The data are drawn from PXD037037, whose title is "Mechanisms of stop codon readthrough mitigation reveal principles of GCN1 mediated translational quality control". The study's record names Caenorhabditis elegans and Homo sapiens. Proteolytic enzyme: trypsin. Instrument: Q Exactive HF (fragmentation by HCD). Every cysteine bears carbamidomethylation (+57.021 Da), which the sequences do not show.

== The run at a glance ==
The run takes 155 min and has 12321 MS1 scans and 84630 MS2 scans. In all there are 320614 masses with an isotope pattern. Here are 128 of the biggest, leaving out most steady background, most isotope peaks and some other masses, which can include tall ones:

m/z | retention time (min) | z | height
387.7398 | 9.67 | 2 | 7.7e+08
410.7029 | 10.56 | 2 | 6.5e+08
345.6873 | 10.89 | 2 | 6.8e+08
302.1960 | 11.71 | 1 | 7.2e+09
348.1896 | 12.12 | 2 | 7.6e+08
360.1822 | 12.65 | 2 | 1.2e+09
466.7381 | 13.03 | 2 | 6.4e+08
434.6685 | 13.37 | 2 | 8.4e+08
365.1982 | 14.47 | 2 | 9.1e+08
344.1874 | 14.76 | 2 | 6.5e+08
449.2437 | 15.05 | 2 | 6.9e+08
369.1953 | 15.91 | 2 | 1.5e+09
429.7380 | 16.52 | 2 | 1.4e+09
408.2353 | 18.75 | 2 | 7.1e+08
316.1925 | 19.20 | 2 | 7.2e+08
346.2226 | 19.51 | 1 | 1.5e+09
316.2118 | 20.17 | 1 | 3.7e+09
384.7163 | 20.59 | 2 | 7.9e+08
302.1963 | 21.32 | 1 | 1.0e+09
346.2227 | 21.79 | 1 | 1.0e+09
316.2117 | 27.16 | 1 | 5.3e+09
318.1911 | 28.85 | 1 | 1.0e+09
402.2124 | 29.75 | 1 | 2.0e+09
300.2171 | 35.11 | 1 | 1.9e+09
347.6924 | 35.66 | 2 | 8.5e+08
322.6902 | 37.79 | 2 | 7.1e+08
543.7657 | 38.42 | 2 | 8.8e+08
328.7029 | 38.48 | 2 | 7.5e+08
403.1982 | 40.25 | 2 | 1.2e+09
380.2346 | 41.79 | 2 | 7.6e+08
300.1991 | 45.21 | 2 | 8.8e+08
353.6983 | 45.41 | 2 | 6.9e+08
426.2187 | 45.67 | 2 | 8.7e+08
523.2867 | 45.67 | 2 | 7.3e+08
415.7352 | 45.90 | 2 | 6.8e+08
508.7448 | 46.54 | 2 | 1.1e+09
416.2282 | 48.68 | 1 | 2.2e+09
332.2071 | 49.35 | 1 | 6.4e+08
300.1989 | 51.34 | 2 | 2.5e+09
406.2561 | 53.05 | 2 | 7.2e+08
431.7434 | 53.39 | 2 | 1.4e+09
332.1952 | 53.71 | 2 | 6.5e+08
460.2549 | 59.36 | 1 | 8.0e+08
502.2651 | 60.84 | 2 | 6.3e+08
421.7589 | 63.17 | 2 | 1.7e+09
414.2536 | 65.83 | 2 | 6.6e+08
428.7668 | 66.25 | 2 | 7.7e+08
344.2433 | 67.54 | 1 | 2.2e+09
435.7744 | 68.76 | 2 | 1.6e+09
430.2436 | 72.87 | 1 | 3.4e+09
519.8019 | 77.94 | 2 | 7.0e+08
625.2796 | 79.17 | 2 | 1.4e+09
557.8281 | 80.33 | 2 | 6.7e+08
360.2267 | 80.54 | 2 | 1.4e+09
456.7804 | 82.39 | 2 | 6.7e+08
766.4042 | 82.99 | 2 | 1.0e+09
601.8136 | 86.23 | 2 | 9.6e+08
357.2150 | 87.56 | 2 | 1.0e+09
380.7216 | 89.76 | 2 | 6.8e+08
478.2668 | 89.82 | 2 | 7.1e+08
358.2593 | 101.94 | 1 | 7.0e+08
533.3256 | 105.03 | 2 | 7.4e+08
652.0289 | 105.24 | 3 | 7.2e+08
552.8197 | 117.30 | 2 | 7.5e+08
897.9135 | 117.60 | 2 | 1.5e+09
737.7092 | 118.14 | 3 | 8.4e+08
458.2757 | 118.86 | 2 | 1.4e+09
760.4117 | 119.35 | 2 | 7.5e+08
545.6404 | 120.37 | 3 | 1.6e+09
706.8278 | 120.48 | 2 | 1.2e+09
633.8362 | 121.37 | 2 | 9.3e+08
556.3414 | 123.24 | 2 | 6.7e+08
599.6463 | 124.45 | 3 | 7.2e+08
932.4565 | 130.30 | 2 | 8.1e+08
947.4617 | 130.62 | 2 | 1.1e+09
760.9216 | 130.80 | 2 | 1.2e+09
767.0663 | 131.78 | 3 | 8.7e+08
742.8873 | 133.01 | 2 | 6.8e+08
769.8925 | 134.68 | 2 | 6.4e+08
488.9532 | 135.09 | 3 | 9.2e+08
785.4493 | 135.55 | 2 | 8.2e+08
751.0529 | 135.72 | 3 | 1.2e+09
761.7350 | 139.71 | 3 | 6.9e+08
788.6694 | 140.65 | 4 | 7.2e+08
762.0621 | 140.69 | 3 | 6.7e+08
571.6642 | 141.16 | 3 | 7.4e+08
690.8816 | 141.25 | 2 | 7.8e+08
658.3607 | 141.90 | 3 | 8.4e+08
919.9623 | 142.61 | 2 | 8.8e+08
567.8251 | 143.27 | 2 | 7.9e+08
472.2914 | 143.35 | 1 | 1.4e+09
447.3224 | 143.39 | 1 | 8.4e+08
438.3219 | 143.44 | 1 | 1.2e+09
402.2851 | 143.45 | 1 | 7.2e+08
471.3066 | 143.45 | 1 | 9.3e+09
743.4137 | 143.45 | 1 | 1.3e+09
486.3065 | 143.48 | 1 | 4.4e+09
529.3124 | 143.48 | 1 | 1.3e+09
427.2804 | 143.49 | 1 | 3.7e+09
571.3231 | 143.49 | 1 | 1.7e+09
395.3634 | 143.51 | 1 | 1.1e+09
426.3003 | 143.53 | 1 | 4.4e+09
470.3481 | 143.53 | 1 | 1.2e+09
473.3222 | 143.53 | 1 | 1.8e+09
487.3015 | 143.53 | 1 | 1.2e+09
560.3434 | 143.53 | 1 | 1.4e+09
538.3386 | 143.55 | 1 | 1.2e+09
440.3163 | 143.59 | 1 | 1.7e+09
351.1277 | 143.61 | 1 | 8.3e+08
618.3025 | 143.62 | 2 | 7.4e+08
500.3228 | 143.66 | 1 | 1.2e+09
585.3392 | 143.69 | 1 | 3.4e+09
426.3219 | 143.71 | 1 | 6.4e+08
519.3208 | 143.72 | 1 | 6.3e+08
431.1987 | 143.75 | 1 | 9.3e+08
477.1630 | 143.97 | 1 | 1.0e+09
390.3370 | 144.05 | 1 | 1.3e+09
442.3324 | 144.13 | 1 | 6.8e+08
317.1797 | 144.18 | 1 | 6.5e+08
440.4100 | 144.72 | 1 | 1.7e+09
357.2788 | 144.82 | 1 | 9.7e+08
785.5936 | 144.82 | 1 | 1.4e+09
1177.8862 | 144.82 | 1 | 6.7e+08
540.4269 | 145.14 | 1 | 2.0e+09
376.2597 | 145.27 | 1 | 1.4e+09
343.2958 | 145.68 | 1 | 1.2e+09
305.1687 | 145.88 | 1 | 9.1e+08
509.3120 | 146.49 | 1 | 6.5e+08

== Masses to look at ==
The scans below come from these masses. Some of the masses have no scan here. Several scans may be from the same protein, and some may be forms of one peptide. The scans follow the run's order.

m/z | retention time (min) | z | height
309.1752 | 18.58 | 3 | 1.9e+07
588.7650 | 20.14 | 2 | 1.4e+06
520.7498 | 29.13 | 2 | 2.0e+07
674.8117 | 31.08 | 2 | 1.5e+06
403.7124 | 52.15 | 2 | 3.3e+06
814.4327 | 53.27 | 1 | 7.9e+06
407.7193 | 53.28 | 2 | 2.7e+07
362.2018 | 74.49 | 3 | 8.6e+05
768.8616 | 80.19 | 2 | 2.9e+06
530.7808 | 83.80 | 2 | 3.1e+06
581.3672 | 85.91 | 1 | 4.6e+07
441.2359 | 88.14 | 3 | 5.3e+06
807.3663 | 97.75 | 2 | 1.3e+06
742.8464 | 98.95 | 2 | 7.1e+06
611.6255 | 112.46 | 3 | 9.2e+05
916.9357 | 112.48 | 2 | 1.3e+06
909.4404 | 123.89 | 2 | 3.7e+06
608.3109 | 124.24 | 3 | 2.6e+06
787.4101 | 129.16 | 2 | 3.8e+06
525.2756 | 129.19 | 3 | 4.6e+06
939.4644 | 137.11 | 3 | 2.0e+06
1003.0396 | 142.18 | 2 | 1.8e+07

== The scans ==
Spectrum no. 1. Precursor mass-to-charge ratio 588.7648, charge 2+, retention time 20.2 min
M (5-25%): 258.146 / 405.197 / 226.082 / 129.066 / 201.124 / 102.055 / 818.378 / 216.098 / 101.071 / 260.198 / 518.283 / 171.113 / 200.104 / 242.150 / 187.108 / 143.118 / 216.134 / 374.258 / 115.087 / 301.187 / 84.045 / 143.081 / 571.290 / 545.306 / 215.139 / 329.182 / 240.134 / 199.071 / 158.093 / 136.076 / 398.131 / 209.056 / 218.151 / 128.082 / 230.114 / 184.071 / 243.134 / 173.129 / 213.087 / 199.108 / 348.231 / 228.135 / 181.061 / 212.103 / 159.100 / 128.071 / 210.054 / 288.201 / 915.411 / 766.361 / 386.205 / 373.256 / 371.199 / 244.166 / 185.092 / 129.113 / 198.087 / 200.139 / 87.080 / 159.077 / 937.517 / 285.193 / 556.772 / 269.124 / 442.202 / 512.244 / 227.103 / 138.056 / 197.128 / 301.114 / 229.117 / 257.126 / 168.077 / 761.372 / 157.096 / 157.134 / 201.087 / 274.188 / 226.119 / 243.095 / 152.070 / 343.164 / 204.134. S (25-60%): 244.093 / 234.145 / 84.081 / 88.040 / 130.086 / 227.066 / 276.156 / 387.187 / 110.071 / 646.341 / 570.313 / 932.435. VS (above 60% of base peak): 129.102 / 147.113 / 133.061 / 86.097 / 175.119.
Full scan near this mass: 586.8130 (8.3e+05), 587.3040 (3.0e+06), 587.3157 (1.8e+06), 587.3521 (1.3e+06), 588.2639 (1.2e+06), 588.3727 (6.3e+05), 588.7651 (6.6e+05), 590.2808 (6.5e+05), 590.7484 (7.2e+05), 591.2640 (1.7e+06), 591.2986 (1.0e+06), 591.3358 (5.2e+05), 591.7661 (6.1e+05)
Best candidate: DQNGDGAIEEK selected as M+1
Posterior probability: 99%
Peaks accounted for:
84.045 → imm E-18
84.081 → imm K-17
86.097 → imm L/I
88.040 → a1
101.071 → imm Q
102.055 → imm E
129.102 → y1-18
130.086 → y1-17
147.113 → y1
216.098 → a2
226.082 → b2-18
227.066 → b2-17
242.150 → int. GAI
244.093 → b2
258.146 → y2-18
276.156 → y2
301.114 → int. GDGA
387.187 → y3-18
398.131 → b4-17
405.197 → y3
518.283 → y4
646.341 → y6
761.372 → y7
915.411 → y9-17
932.435 → y9

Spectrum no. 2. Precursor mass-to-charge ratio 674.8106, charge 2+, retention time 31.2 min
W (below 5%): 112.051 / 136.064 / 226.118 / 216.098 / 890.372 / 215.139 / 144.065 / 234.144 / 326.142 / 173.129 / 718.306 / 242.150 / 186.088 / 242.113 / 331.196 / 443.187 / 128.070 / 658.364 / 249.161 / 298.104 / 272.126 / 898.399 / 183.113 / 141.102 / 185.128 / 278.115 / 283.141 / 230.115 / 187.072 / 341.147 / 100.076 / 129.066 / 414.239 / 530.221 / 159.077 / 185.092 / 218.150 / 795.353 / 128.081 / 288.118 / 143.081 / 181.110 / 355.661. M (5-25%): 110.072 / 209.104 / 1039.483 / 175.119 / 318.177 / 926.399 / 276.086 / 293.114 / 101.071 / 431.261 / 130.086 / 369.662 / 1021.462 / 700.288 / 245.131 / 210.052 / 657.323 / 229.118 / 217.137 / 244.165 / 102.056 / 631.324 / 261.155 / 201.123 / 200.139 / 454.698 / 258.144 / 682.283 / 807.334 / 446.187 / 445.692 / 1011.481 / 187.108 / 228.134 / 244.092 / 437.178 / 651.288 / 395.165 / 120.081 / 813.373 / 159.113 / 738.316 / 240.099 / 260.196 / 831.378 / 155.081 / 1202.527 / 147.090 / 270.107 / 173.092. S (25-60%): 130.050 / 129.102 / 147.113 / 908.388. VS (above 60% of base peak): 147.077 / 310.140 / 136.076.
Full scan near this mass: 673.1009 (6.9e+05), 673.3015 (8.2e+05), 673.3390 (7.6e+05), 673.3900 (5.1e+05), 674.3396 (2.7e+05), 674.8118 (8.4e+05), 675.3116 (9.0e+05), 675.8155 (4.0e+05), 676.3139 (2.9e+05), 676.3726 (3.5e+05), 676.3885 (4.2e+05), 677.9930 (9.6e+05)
Best candidate: HAPGSSNSSTIYQ
Posterior probability: 80%
Peaks accounted for:
101.071 → imm Q
110.072 → imm H
129.066 → y1-18
130.050 → y1-17
136.076 → imm Y
147.077 → y1
155.081 → int. PG
181.110 → a2
209.104 → b2
215.139 → int. TI
226.118 → int. APG
242.113 → int. PGS
293.114 → y2-17
310.140 → y2
326.142 → b7^2+
369.662 → b8^2+
443.187 → int. PGSSN
454.698 → b10-18^2+
530.221 → int. PGSSNS
651.288 → b7
738.316 → b8
795.353 → y7-17
807.334 → b9-18
898.399 → a10
908.388 → b10-18
926.399 → b10
1011.481 → a11
1021.462 → b11-18
1039.483 → b11

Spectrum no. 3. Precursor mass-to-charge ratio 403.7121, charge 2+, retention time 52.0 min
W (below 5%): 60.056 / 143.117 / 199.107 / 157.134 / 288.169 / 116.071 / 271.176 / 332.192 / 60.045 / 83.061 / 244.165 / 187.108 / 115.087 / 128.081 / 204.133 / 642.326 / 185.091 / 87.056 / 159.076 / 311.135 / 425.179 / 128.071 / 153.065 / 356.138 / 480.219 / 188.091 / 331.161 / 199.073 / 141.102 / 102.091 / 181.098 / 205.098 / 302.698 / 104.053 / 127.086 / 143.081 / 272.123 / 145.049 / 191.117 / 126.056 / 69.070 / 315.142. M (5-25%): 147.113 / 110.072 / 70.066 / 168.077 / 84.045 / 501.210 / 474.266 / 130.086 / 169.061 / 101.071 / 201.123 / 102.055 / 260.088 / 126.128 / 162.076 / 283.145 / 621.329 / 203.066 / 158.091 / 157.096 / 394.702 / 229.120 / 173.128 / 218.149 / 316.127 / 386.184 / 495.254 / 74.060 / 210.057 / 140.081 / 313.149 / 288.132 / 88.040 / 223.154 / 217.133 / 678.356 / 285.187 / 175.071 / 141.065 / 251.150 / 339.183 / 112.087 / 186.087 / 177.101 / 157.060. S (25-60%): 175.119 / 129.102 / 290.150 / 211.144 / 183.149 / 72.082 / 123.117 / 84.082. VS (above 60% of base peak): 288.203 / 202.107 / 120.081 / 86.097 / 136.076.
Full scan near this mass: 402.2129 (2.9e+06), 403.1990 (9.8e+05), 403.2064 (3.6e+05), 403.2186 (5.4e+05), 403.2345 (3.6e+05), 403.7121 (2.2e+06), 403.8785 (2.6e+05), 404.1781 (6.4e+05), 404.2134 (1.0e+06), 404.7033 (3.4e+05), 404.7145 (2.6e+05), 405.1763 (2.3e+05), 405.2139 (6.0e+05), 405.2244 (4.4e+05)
Best candidate: QGFADIR
Posterior probability: 95%
Peaks accounted for:
84.045 → imm Q-17
86.097 → imm L/I
88.040 → imm D
101.071 → a1
112.087 → imm R-17
120.081 → imm F
158.091 → a2
168.077 → b2-18
169.061 → b2-17
175.119 → y1
186.087 → b2
271.176 → y2-17
288.203 → y2
315.142 → b3-18
316.127 → b3-17
386.184 → b4-18
394.702 → precursor-18^2+
474.266 → y4
501.210 → b5-18
621.329 → y5
678.356 → y6

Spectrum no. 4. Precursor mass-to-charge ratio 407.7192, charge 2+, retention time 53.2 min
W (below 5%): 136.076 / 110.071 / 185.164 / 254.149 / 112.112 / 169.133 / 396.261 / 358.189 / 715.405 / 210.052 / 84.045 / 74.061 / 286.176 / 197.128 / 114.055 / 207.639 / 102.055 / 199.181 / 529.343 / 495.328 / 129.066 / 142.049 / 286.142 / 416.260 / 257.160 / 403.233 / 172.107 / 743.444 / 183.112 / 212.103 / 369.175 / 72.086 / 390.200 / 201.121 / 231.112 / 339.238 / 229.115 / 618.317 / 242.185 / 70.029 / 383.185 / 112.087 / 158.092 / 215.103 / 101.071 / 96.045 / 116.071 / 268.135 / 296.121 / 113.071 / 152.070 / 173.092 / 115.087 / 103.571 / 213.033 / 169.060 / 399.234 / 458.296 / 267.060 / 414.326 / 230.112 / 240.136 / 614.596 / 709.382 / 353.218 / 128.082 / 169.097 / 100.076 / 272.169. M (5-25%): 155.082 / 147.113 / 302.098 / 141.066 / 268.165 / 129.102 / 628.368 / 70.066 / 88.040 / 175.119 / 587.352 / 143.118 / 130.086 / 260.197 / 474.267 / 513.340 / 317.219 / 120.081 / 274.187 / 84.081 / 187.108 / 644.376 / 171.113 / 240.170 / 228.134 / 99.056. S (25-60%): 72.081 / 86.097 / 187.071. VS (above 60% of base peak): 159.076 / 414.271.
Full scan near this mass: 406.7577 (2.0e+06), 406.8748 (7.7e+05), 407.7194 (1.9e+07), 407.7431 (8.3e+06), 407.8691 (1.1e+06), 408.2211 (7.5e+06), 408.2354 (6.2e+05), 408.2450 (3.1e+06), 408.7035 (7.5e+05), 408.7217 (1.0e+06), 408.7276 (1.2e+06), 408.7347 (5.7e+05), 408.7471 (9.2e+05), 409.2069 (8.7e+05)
Best candidate: DADVPGLK
Posterior probability: 99%
Peaks accounted for:
70.066 → imm P
72.081 → imm V
84.081 → imm K-17
86.097 → imm L/I
88.040 → a1
129.102 → y1-18
130.086 → y1-17
143.118 → int. GL-28
147.113 → y1
155.082 → int. PG
159.076 → a2
169.060 → b2-18
169.133 → int. VP-28
171.113 → int. GL
187.071 → b2
187.108 → int. DV-28
197.128 → int. VP
207.639 → y4^2+
215.103 → int. DV
242.185 → y2-18
254.149 → int. VPG
260.197 → y2
268.165 → int. PGL
286.142 → int. ADV
302.098 → b3
317.219 → y3
369.175 → int. DVPG
396.261 → y4-18
414.271 → y4
513.340 → y5
628.368 → y6

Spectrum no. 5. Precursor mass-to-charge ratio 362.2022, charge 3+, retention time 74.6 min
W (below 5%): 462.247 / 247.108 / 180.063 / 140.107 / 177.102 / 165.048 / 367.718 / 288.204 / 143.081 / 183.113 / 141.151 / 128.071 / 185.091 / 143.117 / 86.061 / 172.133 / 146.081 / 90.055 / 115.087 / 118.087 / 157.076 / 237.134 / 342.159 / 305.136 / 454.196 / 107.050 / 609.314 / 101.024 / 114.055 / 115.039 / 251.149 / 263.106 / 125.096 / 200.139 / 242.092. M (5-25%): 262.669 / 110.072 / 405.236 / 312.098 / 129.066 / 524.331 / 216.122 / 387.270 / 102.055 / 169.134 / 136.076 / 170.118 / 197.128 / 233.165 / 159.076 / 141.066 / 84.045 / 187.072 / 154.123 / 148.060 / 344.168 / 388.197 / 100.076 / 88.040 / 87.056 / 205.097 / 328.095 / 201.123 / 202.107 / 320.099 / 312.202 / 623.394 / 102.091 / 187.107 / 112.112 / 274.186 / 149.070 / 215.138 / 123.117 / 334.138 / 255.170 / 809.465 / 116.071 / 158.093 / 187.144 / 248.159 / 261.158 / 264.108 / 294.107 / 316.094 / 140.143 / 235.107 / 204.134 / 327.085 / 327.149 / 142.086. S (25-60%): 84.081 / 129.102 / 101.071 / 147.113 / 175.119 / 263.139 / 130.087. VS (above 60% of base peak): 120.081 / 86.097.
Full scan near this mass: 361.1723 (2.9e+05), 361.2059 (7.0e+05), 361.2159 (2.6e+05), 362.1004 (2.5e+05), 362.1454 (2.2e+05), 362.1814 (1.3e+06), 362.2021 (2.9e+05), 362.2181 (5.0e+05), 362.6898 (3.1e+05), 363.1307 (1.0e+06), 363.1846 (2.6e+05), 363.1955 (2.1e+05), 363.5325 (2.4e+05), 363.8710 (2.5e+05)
Best candidate: GAFGEVHLVR
Posterior probability: 99%
Peaks accounted for:
84.045 → imm E-18
86.097 → imm L/I
101.071 → a2
102.055 → imm E
110.072 → imm H
120.081 → imm F
129.066 → b2
158.093 → y1-17
175.119 → y1
262.669 → y4^2+
274.186 → y2
312.202 → y5^2+
334.138 → int. FGE
367.718 → y6-18^2+
387.270 → y3
405.236 → y7^2+
524.331 → y4
623.394 → y5
809.465 → y7

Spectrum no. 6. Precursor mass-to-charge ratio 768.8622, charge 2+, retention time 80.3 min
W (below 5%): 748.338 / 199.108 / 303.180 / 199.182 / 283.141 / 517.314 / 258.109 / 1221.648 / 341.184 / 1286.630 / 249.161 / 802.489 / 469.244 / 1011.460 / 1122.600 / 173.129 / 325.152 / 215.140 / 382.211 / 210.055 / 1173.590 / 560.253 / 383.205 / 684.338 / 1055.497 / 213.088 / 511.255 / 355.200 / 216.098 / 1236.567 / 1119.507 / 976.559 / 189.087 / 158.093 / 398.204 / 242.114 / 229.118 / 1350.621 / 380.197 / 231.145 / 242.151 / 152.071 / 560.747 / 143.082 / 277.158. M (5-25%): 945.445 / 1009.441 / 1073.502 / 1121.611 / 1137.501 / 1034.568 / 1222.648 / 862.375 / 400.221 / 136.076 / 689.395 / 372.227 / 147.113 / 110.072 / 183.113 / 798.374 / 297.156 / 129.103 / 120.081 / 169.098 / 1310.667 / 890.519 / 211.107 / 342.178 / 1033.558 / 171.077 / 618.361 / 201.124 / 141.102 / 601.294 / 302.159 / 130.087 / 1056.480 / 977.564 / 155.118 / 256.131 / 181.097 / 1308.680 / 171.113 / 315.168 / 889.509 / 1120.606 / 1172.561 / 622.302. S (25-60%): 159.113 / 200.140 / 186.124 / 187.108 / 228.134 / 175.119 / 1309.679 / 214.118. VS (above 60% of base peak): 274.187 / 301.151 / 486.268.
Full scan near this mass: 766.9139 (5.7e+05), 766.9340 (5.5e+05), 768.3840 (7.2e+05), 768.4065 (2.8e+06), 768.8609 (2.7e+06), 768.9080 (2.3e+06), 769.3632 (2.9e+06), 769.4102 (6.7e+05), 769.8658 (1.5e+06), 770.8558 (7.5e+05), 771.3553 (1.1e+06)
Best candidate: SVNVQFNM[+15.9949]DPDVR
Posterior probability: 99%
Peaks accounted for:
120.081 → imm F
158.093 → y1-17
159.113 → a2
169.098 → b2-18
175.119 → y1
186.124 → int. VN-28
187.108 → b2
200.140 → int. VQ-28
213.088 → int. DP
214.118 → int. VN
228.134 → int. VQ
274.187 → y2
283.141 → b3-18
301.151 → b3
342.178 → int. NVQ
372.227 → a4
382.211 → b4-18
400.221 → b4
469.244 → y4-17
486.268 → y4
511.255 → b5-17
560.253 → y9-18^2+
601.294 → y5
798.374 → y7-64
862.375 → y7
945.445 → y8-64
1009.441 → y8
1073.502 → y9-64
1137.501 → y9
1236.567 → y10
1350.621 → y11

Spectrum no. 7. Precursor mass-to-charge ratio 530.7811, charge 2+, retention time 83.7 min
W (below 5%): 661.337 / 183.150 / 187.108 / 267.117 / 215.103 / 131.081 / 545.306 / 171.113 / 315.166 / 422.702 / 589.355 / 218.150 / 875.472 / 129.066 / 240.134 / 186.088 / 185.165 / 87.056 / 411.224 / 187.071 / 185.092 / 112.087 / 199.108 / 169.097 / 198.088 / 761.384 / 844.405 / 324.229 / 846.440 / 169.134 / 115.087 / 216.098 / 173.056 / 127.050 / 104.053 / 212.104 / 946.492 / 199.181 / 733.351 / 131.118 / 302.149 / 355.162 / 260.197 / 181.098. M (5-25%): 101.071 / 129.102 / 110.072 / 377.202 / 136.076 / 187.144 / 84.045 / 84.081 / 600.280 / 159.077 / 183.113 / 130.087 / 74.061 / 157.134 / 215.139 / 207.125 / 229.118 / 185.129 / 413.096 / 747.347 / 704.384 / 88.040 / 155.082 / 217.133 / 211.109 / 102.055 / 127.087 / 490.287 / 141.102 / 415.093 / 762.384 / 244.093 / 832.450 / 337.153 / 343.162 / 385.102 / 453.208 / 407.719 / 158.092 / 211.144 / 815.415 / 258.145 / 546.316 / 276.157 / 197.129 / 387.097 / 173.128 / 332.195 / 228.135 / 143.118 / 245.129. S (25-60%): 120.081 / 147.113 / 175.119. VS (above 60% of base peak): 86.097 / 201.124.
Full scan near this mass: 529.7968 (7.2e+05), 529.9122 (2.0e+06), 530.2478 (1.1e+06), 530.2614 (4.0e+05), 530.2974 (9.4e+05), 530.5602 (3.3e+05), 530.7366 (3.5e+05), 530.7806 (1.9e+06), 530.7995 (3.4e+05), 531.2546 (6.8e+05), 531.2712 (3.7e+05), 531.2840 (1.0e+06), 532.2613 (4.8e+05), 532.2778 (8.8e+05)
Best candidate: DLQDVITEK
Posterior probability: 99%
Peaks accounted for:
74.061 → imm T
84.045 → imm E-18
84.081 → imm K-17
86.097 → imm L/I
88.040 → a1
101.071 → imm Q
102.055 → imm E
129.102 → y1-18
130.087 → y1-17
147.113 → y1
201.124 → a2
211.109 → b2-18
229.118 → b2
258.145 → y2-18
276.157 → y2
343.162 → int. QDV
377.202 → y3
407.719 → y7-18^2+
490.287 → y4
589.355 → y5
704.384 → y6
815.415 → y7-17
832.450 → y7

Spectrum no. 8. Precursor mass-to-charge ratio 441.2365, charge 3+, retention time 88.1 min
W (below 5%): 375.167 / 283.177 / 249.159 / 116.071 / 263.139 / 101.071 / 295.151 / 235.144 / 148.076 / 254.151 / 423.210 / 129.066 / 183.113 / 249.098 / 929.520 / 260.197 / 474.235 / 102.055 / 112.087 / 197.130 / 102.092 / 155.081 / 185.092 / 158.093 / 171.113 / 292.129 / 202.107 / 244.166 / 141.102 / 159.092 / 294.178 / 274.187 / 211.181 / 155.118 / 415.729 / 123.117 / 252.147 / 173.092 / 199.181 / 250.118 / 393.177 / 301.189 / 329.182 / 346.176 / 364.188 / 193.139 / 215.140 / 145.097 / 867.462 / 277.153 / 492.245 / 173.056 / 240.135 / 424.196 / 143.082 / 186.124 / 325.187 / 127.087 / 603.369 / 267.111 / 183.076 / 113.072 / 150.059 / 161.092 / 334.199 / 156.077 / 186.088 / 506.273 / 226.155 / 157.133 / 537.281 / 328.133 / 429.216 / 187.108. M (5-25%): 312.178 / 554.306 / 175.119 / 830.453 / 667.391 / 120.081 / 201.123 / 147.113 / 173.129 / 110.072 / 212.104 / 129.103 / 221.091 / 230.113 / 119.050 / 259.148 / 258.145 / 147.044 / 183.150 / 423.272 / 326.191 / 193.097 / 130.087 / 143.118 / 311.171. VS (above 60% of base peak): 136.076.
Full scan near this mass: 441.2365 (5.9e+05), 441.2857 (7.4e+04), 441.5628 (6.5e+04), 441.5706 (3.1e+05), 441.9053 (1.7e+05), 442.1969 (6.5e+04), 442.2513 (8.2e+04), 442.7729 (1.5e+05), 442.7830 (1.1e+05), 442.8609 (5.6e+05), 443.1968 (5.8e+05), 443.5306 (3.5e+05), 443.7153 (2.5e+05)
Best candidate: YGATVYLLEHR
Posterior probability: 99%
Peaks accounted for:
101.071 → int. GA-28
102.055 → imm E
110.072 → imm H
112.087 → imm R-17
129.066 → int. GA
136.076 → imm Y
145.097 → int. AT-28
155.081 → int. AT-18
158.093 → y1-17
173.092 → int. AT
173.129 → int. TV-28
175.119 → y1
183.113 → int. TV-18
193.097 → a2
201.123 → int. TV
212.104 → int. GAT-18
221.091 → b2
230.113 → int. GAT
235.144 → int. VY-28
249.098 → int. EH-18
249.159 → int. YL-28
263.139 → int. VY
267.111 → int. EH
277.153 → int. YL
292.129 → b3
295.151 → y2-17
312.178 → y2
329.182 → int. GATV
334.199 → y5^2+
346.176 → int. TVY-18
364.188 → int. TVY
375.167 → b4-18
393.177 → b4
415.729 → y6^2+
423.210 → y3-18
424.196 → y3-17
474.235 → b5-18
492.245 → b5
537.281 → y4-17
554.306 → y4
667.391 → y5
830.453 → y6
929.520 → y7

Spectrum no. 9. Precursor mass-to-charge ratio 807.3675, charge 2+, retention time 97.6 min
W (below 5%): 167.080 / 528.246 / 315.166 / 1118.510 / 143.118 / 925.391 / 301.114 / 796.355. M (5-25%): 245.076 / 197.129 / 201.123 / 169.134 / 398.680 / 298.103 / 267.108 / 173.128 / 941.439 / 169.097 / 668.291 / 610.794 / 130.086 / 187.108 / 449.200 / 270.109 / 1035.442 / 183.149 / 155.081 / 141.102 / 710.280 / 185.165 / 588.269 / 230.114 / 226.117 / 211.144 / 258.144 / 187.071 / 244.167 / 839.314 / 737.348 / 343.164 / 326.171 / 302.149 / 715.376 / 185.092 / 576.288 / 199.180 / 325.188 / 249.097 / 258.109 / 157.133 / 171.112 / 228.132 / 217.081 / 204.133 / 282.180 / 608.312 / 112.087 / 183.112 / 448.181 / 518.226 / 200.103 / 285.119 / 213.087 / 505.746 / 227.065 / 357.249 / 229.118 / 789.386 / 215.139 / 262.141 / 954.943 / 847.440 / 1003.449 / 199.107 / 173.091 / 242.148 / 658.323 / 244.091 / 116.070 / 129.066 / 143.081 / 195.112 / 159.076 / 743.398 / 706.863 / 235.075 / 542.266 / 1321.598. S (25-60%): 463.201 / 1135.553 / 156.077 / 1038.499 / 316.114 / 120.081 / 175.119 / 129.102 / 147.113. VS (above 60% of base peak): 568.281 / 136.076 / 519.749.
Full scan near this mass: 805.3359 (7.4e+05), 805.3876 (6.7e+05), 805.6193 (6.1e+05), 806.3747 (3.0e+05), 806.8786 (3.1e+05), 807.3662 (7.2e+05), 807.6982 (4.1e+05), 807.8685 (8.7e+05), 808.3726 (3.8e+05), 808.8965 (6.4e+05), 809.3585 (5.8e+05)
Best candidate: EDAYPPGFEQGTFR
Posterior probability: 99%
Peaks accounted for:
112.087 → imm R-17
120.081 → imm F
136.076 → imm Y
175.119 → y1
217.081 → a2
227.065 → b2-18
245.076 → b2
298.103 → b3-18
302.149 → int. PGF
316.114 → b3
519.749 → y9^2+
528.246 → int. PPGFE
568.281 → y10^2+
608.312 → y5
737.348 → y6
941.439 → y8
1038.499 → y9
1118.510 → y10-17
1135.553 → y10

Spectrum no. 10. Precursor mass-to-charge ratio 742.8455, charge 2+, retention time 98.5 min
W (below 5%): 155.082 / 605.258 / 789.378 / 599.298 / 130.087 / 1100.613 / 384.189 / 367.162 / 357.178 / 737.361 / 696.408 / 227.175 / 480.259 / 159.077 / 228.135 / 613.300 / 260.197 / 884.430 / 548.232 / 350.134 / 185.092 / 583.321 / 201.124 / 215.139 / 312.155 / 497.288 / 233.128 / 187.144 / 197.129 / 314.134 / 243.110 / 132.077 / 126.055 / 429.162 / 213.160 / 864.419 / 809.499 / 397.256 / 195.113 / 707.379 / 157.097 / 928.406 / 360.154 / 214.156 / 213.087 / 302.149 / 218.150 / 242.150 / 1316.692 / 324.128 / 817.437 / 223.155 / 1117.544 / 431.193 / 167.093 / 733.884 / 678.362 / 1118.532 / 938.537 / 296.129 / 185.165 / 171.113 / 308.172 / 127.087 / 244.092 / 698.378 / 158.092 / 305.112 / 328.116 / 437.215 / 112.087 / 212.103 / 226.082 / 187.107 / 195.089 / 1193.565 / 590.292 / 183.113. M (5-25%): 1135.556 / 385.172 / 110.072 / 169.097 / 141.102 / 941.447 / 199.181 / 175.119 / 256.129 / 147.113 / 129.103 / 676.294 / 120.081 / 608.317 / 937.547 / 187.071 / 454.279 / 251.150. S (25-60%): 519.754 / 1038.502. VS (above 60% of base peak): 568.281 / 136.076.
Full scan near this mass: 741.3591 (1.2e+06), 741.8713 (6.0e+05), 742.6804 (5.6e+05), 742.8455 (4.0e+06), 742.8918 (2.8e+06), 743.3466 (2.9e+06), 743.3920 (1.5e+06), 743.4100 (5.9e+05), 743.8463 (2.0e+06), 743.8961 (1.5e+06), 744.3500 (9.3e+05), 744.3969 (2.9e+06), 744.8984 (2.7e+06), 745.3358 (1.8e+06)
Relative to scan 9, the neutral mass is about 129.04 Da lighter. Recurring here: that scan's y1, y5, y6, y8, y9, y9^2+, y10 and y10^2+. Moved by the same mass: that scan's b3 to 187.071 (b2 here).
Best candidate: DAYPPGFEQGTFR
Posterior probability: 99%
Peaks accounted for:
112.087 → imm R-17
120.081 → imm F
127.087 → int. PG-28
136.076 → imm Y
155.082 → int. PG
158.092 → y1-17
159.077 → a2
175.119 → y1
187.071 → b2
195.113 → int. PP
302.149 → int. PGF
350.134 → b3
431.193 → int. PGFE
480.259 → y4
519.754 → y9^2+
568.281 → y10^2+
608.317 → y5
737.361 → y6
884.430 → y7
941.447 → y8
1038.502 → y9
1117.544 → y10-18
1118.532 → y10-17
1135.556 → y10

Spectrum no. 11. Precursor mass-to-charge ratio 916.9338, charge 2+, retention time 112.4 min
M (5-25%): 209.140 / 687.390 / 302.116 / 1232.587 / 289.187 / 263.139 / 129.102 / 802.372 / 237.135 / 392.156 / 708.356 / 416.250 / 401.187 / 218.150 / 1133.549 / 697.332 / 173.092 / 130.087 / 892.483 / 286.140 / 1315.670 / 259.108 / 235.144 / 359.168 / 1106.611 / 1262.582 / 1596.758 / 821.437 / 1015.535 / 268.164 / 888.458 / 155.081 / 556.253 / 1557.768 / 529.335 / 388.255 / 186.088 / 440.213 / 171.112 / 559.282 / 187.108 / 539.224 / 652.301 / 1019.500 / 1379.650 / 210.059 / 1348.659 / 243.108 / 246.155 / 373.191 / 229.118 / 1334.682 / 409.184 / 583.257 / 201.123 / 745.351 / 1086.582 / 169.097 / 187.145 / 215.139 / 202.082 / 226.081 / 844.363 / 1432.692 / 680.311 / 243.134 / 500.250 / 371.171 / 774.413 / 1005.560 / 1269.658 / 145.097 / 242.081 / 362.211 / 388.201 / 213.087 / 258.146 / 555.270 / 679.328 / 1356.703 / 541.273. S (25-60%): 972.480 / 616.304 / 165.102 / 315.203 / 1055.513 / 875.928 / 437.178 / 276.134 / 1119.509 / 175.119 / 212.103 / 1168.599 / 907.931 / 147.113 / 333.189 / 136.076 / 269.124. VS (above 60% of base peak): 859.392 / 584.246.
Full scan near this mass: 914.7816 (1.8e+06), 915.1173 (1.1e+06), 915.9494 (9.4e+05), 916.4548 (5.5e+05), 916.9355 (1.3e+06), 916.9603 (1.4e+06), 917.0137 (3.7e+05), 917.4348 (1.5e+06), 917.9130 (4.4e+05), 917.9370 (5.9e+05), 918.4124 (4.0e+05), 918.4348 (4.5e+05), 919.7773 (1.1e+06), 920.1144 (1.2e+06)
Best candidate: QGGPNFLM[+15.9949]IGGEGPESAR
Posterior probability: 99%
Peaks accounted for:
175.119 → y1
186.088 → b2
212.103 → int. GGP
226.081 → b3-17
243.108 → b3
246.155 → y2
269.124 → int. GPN
333.189 → y3
437.178 → b5-17
541.273 → y5-18
559.282 → y5
583.257 → b6-18
584.246 → b6-17
616.304 → y6
697.332 → b7-17
745.351 → y7
802.372 → y8
844.363 → b8-17
859.392 → y9
907.931 → precursor-18^2+
972.480 → y10
1055.513 → y11-64
1119.509 → y11
1168.599 → y12-64
1232.587 → y12
1315.670 → y13-64
1379.650 → y13
Further peaks fit a co-eluting peptide: FQSNSYTLAIYETPAK/2 at m/z 916.96, with y1 147.113, y2 218.150, b2 276.134, y3 315.203, y4 416.250, y6 708.356, y7 821.437, y8 892.483, y9 1005.560, y10 1106.611, y12 1356.703

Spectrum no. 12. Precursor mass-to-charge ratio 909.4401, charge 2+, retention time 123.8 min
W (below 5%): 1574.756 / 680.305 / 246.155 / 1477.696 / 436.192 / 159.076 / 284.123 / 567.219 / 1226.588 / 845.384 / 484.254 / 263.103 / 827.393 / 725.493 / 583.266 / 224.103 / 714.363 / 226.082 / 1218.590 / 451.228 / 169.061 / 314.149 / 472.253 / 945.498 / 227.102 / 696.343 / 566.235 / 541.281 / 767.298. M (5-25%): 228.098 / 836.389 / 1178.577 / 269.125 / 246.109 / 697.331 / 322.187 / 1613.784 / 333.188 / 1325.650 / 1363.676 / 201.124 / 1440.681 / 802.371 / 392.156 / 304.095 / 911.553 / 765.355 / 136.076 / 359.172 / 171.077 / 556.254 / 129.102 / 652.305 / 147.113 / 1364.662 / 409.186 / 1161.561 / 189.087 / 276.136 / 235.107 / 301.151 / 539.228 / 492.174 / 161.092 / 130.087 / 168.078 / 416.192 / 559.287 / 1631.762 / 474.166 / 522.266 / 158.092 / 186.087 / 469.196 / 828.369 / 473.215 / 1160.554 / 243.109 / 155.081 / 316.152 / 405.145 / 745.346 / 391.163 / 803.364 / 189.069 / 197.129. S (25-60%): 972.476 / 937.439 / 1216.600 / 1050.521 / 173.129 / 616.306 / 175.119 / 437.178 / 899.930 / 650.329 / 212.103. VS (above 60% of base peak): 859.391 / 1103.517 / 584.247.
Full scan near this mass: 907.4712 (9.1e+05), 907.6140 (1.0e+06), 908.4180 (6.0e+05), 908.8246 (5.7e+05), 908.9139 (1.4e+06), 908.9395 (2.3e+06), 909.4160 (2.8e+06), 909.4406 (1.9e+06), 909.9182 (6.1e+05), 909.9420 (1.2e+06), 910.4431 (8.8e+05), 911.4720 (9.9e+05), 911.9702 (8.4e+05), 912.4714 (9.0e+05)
Best candidate: QGGPNFLMIGGEGPESAR selected as M+1
Posterior probability: 99%
Peaks accounted for:
155.081 → int. GP
158.092 → a2
159.076 → int. SA
168.078 → b2-18
169.061 → b2-17
175.119 → y1
186.087 → b2
212.103 → int. PN
226.082 → b3-17
227.102 → int. PE
243.109 → b3
246.155 → y2
269.125 → int. GPN
284.123 → int. EGP
333.188 → y3
359.172 → int. PNF
416.192 → int. GPNF
436.192 → b5-18
437.178 → b5-17
472.253 → int. PNFL
559.287 → y5
583.266 → b6-18
584.247 → b6-17
616.306 → y6
696.343 → b7-18
697.331 → b7-17
714.363 → b7
745.346 → y7
802.371 → y8
827.393 → b8-18
828.369 → b8-17
836.389 → y17-17^2+
859.391 → y9
899.930 → precursor-18^2+
972.476 → y10
1103.517 → y11
1216.600 → y12
1363.676 → y13
1477.696 → y14
1574.756 → y15
1613.784 → y16-18

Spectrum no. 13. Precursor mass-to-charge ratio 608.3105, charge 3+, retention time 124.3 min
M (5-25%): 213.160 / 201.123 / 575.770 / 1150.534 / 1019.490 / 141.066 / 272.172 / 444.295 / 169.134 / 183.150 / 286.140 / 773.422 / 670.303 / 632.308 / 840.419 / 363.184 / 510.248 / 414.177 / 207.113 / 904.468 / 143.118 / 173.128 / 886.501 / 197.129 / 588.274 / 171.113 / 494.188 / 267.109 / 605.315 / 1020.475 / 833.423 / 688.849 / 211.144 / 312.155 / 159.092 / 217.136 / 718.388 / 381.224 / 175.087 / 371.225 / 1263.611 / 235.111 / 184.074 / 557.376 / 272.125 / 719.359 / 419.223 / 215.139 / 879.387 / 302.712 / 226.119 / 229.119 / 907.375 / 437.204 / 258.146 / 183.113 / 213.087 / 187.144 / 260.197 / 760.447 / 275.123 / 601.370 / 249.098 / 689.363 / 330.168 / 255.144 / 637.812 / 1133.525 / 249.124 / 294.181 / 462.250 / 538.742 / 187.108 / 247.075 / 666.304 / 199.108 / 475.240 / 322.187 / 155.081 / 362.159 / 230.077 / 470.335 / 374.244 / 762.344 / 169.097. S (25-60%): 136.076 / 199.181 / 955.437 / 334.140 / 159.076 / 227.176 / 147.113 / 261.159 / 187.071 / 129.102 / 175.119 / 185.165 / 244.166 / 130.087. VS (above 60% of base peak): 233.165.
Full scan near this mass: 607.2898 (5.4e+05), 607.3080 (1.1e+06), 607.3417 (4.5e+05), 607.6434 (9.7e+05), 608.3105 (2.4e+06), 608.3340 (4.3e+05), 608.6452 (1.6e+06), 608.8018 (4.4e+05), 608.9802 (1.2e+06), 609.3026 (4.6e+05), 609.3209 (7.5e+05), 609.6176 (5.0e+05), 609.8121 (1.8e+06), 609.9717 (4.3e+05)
Best candidate: GEFIILMDADLSHHPK
Posterior probability: 99%
Peaks accounted for:
129.102 → y1-18
130.087 → y1-17
147.113 → y1
159.076 → a2
187.071 → b2
244.166 → y2
334.140 → b3
362.159 → int. SHH
374.244 → int. FII
381.224 → y3
475.240 → int. LSHH
510.248 → y9^2+
575.770 → y10^2+
605.315 → y5
632.308 → y11^2+
688.849 → y12^2+
833.423 → y7
904.468 → y8
1019.490 → y9
1150.534 → y10
1263.611 → y11

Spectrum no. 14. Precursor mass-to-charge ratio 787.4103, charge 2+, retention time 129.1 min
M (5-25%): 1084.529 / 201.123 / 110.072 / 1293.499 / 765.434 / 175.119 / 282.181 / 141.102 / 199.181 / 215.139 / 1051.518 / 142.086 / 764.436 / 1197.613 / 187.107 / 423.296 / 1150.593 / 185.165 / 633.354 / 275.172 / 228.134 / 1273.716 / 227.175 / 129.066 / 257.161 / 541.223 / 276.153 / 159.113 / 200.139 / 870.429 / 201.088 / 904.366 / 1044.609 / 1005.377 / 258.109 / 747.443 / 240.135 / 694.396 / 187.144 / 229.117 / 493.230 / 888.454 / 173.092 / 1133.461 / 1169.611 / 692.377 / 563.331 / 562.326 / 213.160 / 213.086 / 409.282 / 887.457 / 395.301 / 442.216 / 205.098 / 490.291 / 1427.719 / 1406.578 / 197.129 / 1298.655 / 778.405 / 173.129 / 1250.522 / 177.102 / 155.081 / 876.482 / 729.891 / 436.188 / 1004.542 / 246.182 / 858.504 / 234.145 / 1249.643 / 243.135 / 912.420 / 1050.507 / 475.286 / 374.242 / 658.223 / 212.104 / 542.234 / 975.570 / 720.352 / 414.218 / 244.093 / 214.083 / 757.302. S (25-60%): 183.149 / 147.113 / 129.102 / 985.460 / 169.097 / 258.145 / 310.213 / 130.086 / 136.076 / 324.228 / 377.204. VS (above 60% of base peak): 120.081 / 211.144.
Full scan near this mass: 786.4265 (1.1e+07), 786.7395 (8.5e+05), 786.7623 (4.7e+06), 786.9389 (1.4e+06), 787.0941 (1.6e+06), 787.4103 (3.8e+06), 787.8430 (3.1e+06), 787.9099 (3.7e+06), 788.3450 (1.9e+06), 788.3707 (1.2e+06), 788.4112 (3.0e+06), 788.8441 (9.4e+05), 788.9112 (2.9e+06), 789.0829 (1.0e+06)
Compared with scan 7, the neutral mass is about 513.26 Da heavier. Shared peaks include scan 7's b2, y1, y2, y3 and y4.
Best candidate: DLERDLQDVITEK
Posterior probability: 99%
Peaks accounted for:
129.102 → y1-18
130.086 → y1-17
147.113 → y1
201.123 → a2
229.117 → b2
258.145 → y2-18
276.153 → y2
377.204 → y3
490.291 → y4
493.230 → b8^2+
729.891 → y12^2+
778.405 → precursor-18^2+
870.429 → b7
985.460 → b8
1084.529 → b9
1169.611 → a10
1197.613 → b10
1298.655 → b11
1427.719 → b12

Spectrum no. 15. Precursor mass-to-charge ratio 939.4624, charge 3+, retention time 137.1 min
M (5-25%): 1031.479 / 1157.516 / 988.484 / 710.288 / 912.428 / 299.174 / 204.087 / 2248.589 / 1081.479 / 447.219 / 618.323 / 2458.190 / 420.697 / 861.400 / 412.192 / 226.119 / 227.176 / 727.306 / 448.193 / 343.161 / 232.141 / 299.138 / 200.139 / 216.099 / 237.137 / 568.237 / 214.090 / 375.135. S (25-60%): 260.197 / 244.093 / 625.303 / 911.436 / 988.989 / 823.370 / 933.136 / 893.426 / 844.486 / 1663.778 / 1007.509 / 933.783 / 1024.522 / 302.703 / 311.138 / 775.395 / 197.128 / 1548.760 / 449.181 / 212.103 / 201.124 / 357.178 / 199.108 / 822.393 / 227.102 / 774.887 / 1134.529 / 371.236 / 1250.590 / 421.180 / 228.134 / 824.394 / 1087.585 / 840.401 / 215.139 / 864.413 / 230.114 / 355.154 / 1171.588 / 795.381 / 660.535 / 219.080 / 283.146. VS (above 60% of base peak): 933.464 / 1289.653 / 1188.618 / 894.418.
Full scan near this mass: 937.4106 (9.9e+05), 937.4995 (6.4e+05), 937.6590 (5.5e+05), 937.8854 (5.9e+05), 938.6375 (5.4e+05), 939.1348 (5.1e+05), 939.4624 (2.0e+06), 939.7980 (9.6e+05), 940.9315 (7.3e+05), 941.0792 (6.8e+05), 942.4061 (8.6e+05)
Best candidate: QAEHFNIAIQDMQTTQDALRDELK selected as M+1
Posterior probability: 90%
Peaks accounted for:
200.139 → int. NI-28
212.103 → int. QT-18
216.099 → int. QD-28
228.134 → int. NI
230.114 → int. QT
244.093 → int. QD
260.197 → y2
311.138 → b3-18
355.154 → b6-18^2+
357.178 → int. IQD
371.236 → y3-18
375.135 → int. QDM
412.192 → b7-17^2+
420.697 → b7^2+
447.219 → b8-18^2+
448.193 → b4-18
449.181 → b4-17
625.303 → b11-18^2+
710.288 → b6-17
727.306 → b6
774.887 → y13^2+
775.395 → y13^2+ isotope
822.393 → b7-18
823.370 → b7-17
840.401 → b7
844.486 → y7
893.426 → b8-18
894.418 → b8-17
911.436 → b8
933.136 → precursor-18^3+
933.464 → precursor-17^3+
988.484 → y17^2+
988.989 → y17^2+ isotope
1007.509 → b9-17
1024.522 → b9
1087.585 → y9
1171.588 → y10-17
1188.618 → y10
1250.590 → b11-17
1289.653 → y11
1548.760 → y13
1663.778 → y14

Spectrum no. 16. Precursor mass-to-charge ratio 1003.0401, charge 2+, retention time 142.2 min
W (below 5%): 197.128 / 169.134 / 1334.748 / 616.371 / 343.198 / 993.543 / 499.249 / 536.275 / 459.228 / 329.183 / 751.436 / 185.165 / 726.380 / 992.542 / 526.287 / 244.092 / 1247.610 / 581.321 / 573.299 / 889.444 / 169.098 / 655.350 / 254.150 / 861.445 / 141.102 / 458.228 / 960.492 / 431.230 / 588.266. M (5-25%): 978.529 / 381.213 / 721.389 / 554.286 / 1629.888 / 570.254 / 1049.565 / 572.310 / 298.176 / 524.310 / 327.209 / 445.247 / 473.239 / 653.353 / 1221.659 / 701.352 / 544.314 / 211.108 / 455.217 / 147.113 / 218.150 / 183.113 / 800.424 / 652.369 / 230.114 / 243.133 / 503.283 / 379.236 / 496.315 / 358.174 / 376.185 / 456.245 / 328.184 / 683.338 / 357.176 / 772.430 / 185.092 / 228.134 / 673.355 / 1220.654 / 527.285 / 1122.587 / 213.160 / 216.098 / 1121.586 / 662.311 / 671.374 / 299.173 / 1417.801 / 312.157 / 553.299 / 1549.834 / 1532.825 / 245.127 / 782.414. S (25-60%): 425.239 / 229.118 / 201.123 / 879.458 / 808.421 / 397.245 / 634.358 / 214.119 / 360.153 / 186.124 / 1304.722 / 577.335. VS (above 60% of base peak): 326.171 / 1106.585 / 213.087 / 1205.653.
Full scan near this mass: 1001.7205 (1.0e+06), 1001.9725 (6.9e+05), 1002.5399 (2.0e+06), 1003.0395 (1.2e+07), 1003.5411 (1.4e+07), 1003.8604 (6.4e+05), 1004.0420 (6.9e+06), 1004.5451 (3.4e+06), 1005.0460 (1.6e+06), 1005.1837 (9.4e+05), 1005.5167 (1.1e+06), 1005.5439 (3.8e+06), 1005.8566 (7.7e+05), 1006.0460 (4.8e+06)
Best candidate: EVFPDLVVGAVASSGPVYAK
Posterior probability: 99%
Peaks accounted for:
147.113 → y1
169.134 → int. PV-28
185.092 → int. PD-28
185.165 → int. LV-28
197.128 → int. PV
201.123 → a2
211.108 → b2-18
213.087 → int. PD
213.160 → int. LV
218.150 → y2
228.134 → int. VGA
229.118 → b2
245.127 → int. FP
254.150 → int. GPV
299.173 → int. GAVA
326.171 → int. PDL
328.184 → int. DLV
329.183 → int. AVAS
358.174 → b3-18
360.153 → int. FPD
376.185 → b3
381.213 → y3
425.239 → int. PDLV
431.230 → int. PVYA
445.247 → a4
459.228 → int. VFPD
473.239 → b4
524.310 → int. PDLVV
570.254 → b5-18
577.335 → y5
588.266 → b5
634.358 → y6
673.355 → a6
683.338 → b6-18
701.352 → b6
721.389 → y7
772.430 → a7
782.414 → b7-18
800.424 → b7
808.421 → y8
861.445 → y9-18
879.458 → y9
978.529 → y10
1049.565 → y11
1106.585 → y12
1205.653 → y13
1304.722 → y14
1417.801 → y15
1532.825 → y16
1629.888 → y17

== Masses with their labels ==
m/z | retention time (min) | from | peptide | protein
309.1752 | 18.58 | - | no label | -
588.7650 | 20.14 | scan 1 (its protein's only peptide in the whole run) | DQNGDGAIEEK selected as M+1 | calu-2 (rests on one peptide)
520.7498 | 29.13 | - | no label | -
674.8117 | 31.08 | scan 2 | HAPGSSNSSTIYQ (uncertain) | let-502, if the peptide is right
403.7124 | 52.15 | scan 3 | QGFADIR | pcp-3
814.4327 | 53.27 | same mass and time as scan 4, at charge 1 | DADVPGLK | pcp-3
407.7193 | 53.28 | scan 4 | DADVPGLK | pcp-3
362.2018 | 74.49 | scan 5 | GAFGEVHLVR | let-502
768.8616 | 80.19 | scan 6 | SVNVQFNM[+15.9949]DPDVR | pcp-3
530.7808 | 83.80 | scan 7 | DLQDVITEK | let-502
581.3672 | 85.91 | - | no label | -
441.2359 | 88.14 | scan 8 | YGATVYLLEHR | pcp-3
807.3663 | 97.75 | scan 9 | EDAYPPGFEQGTFR | pcp-3
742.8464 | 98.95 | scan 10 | DAYPPGFEQGTFR | pcp-3
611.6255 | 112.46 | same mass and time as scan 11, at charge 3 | QGGPNFLM[+15.9949]IGGEGPESAR | pcp-3
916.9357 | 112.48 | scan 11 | QGGPNFLM[+15.9949]IGGEGPESAR | pcp-3
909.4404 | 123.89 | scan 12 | QGGPNFLMIGGEGPESAR selected as M+1 | pcp-3
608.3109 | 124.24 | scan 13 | GEFIILMDADLSHHPK | dpm-1
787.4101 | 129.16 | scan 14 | DLERDLQDVITEK | let-502
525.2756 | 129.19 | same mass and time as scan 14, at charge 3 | DLERDLQDVITEK | let-502
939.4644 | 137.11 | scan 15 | QAEHFNIAIQDMQTTQDALRDELK selected as M+1 | let-502
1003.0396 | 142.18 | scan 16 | EVFPDLVVGAVASSGPVYAK | pcp-3

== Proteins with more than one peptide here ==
- Scans 3, 4, 6, 8, 9, 10, 11, 12 and 16: 8 peptides of Peptidase S28 (pcp-3, O02252). These scans cover residues 154-166, 231-237, 569-582, 609-626, 642-652, 711-730 and 1000-1007 of its 1080 residues.
- Scans 5, 7, 14 and 15: 4 peptides of Rho-associated protein kinase let-502 (let-502, P92199). These scans cover residues 77-86, 678-690 and 892-915 of its 1173 residues. Scan 2 may belong here too.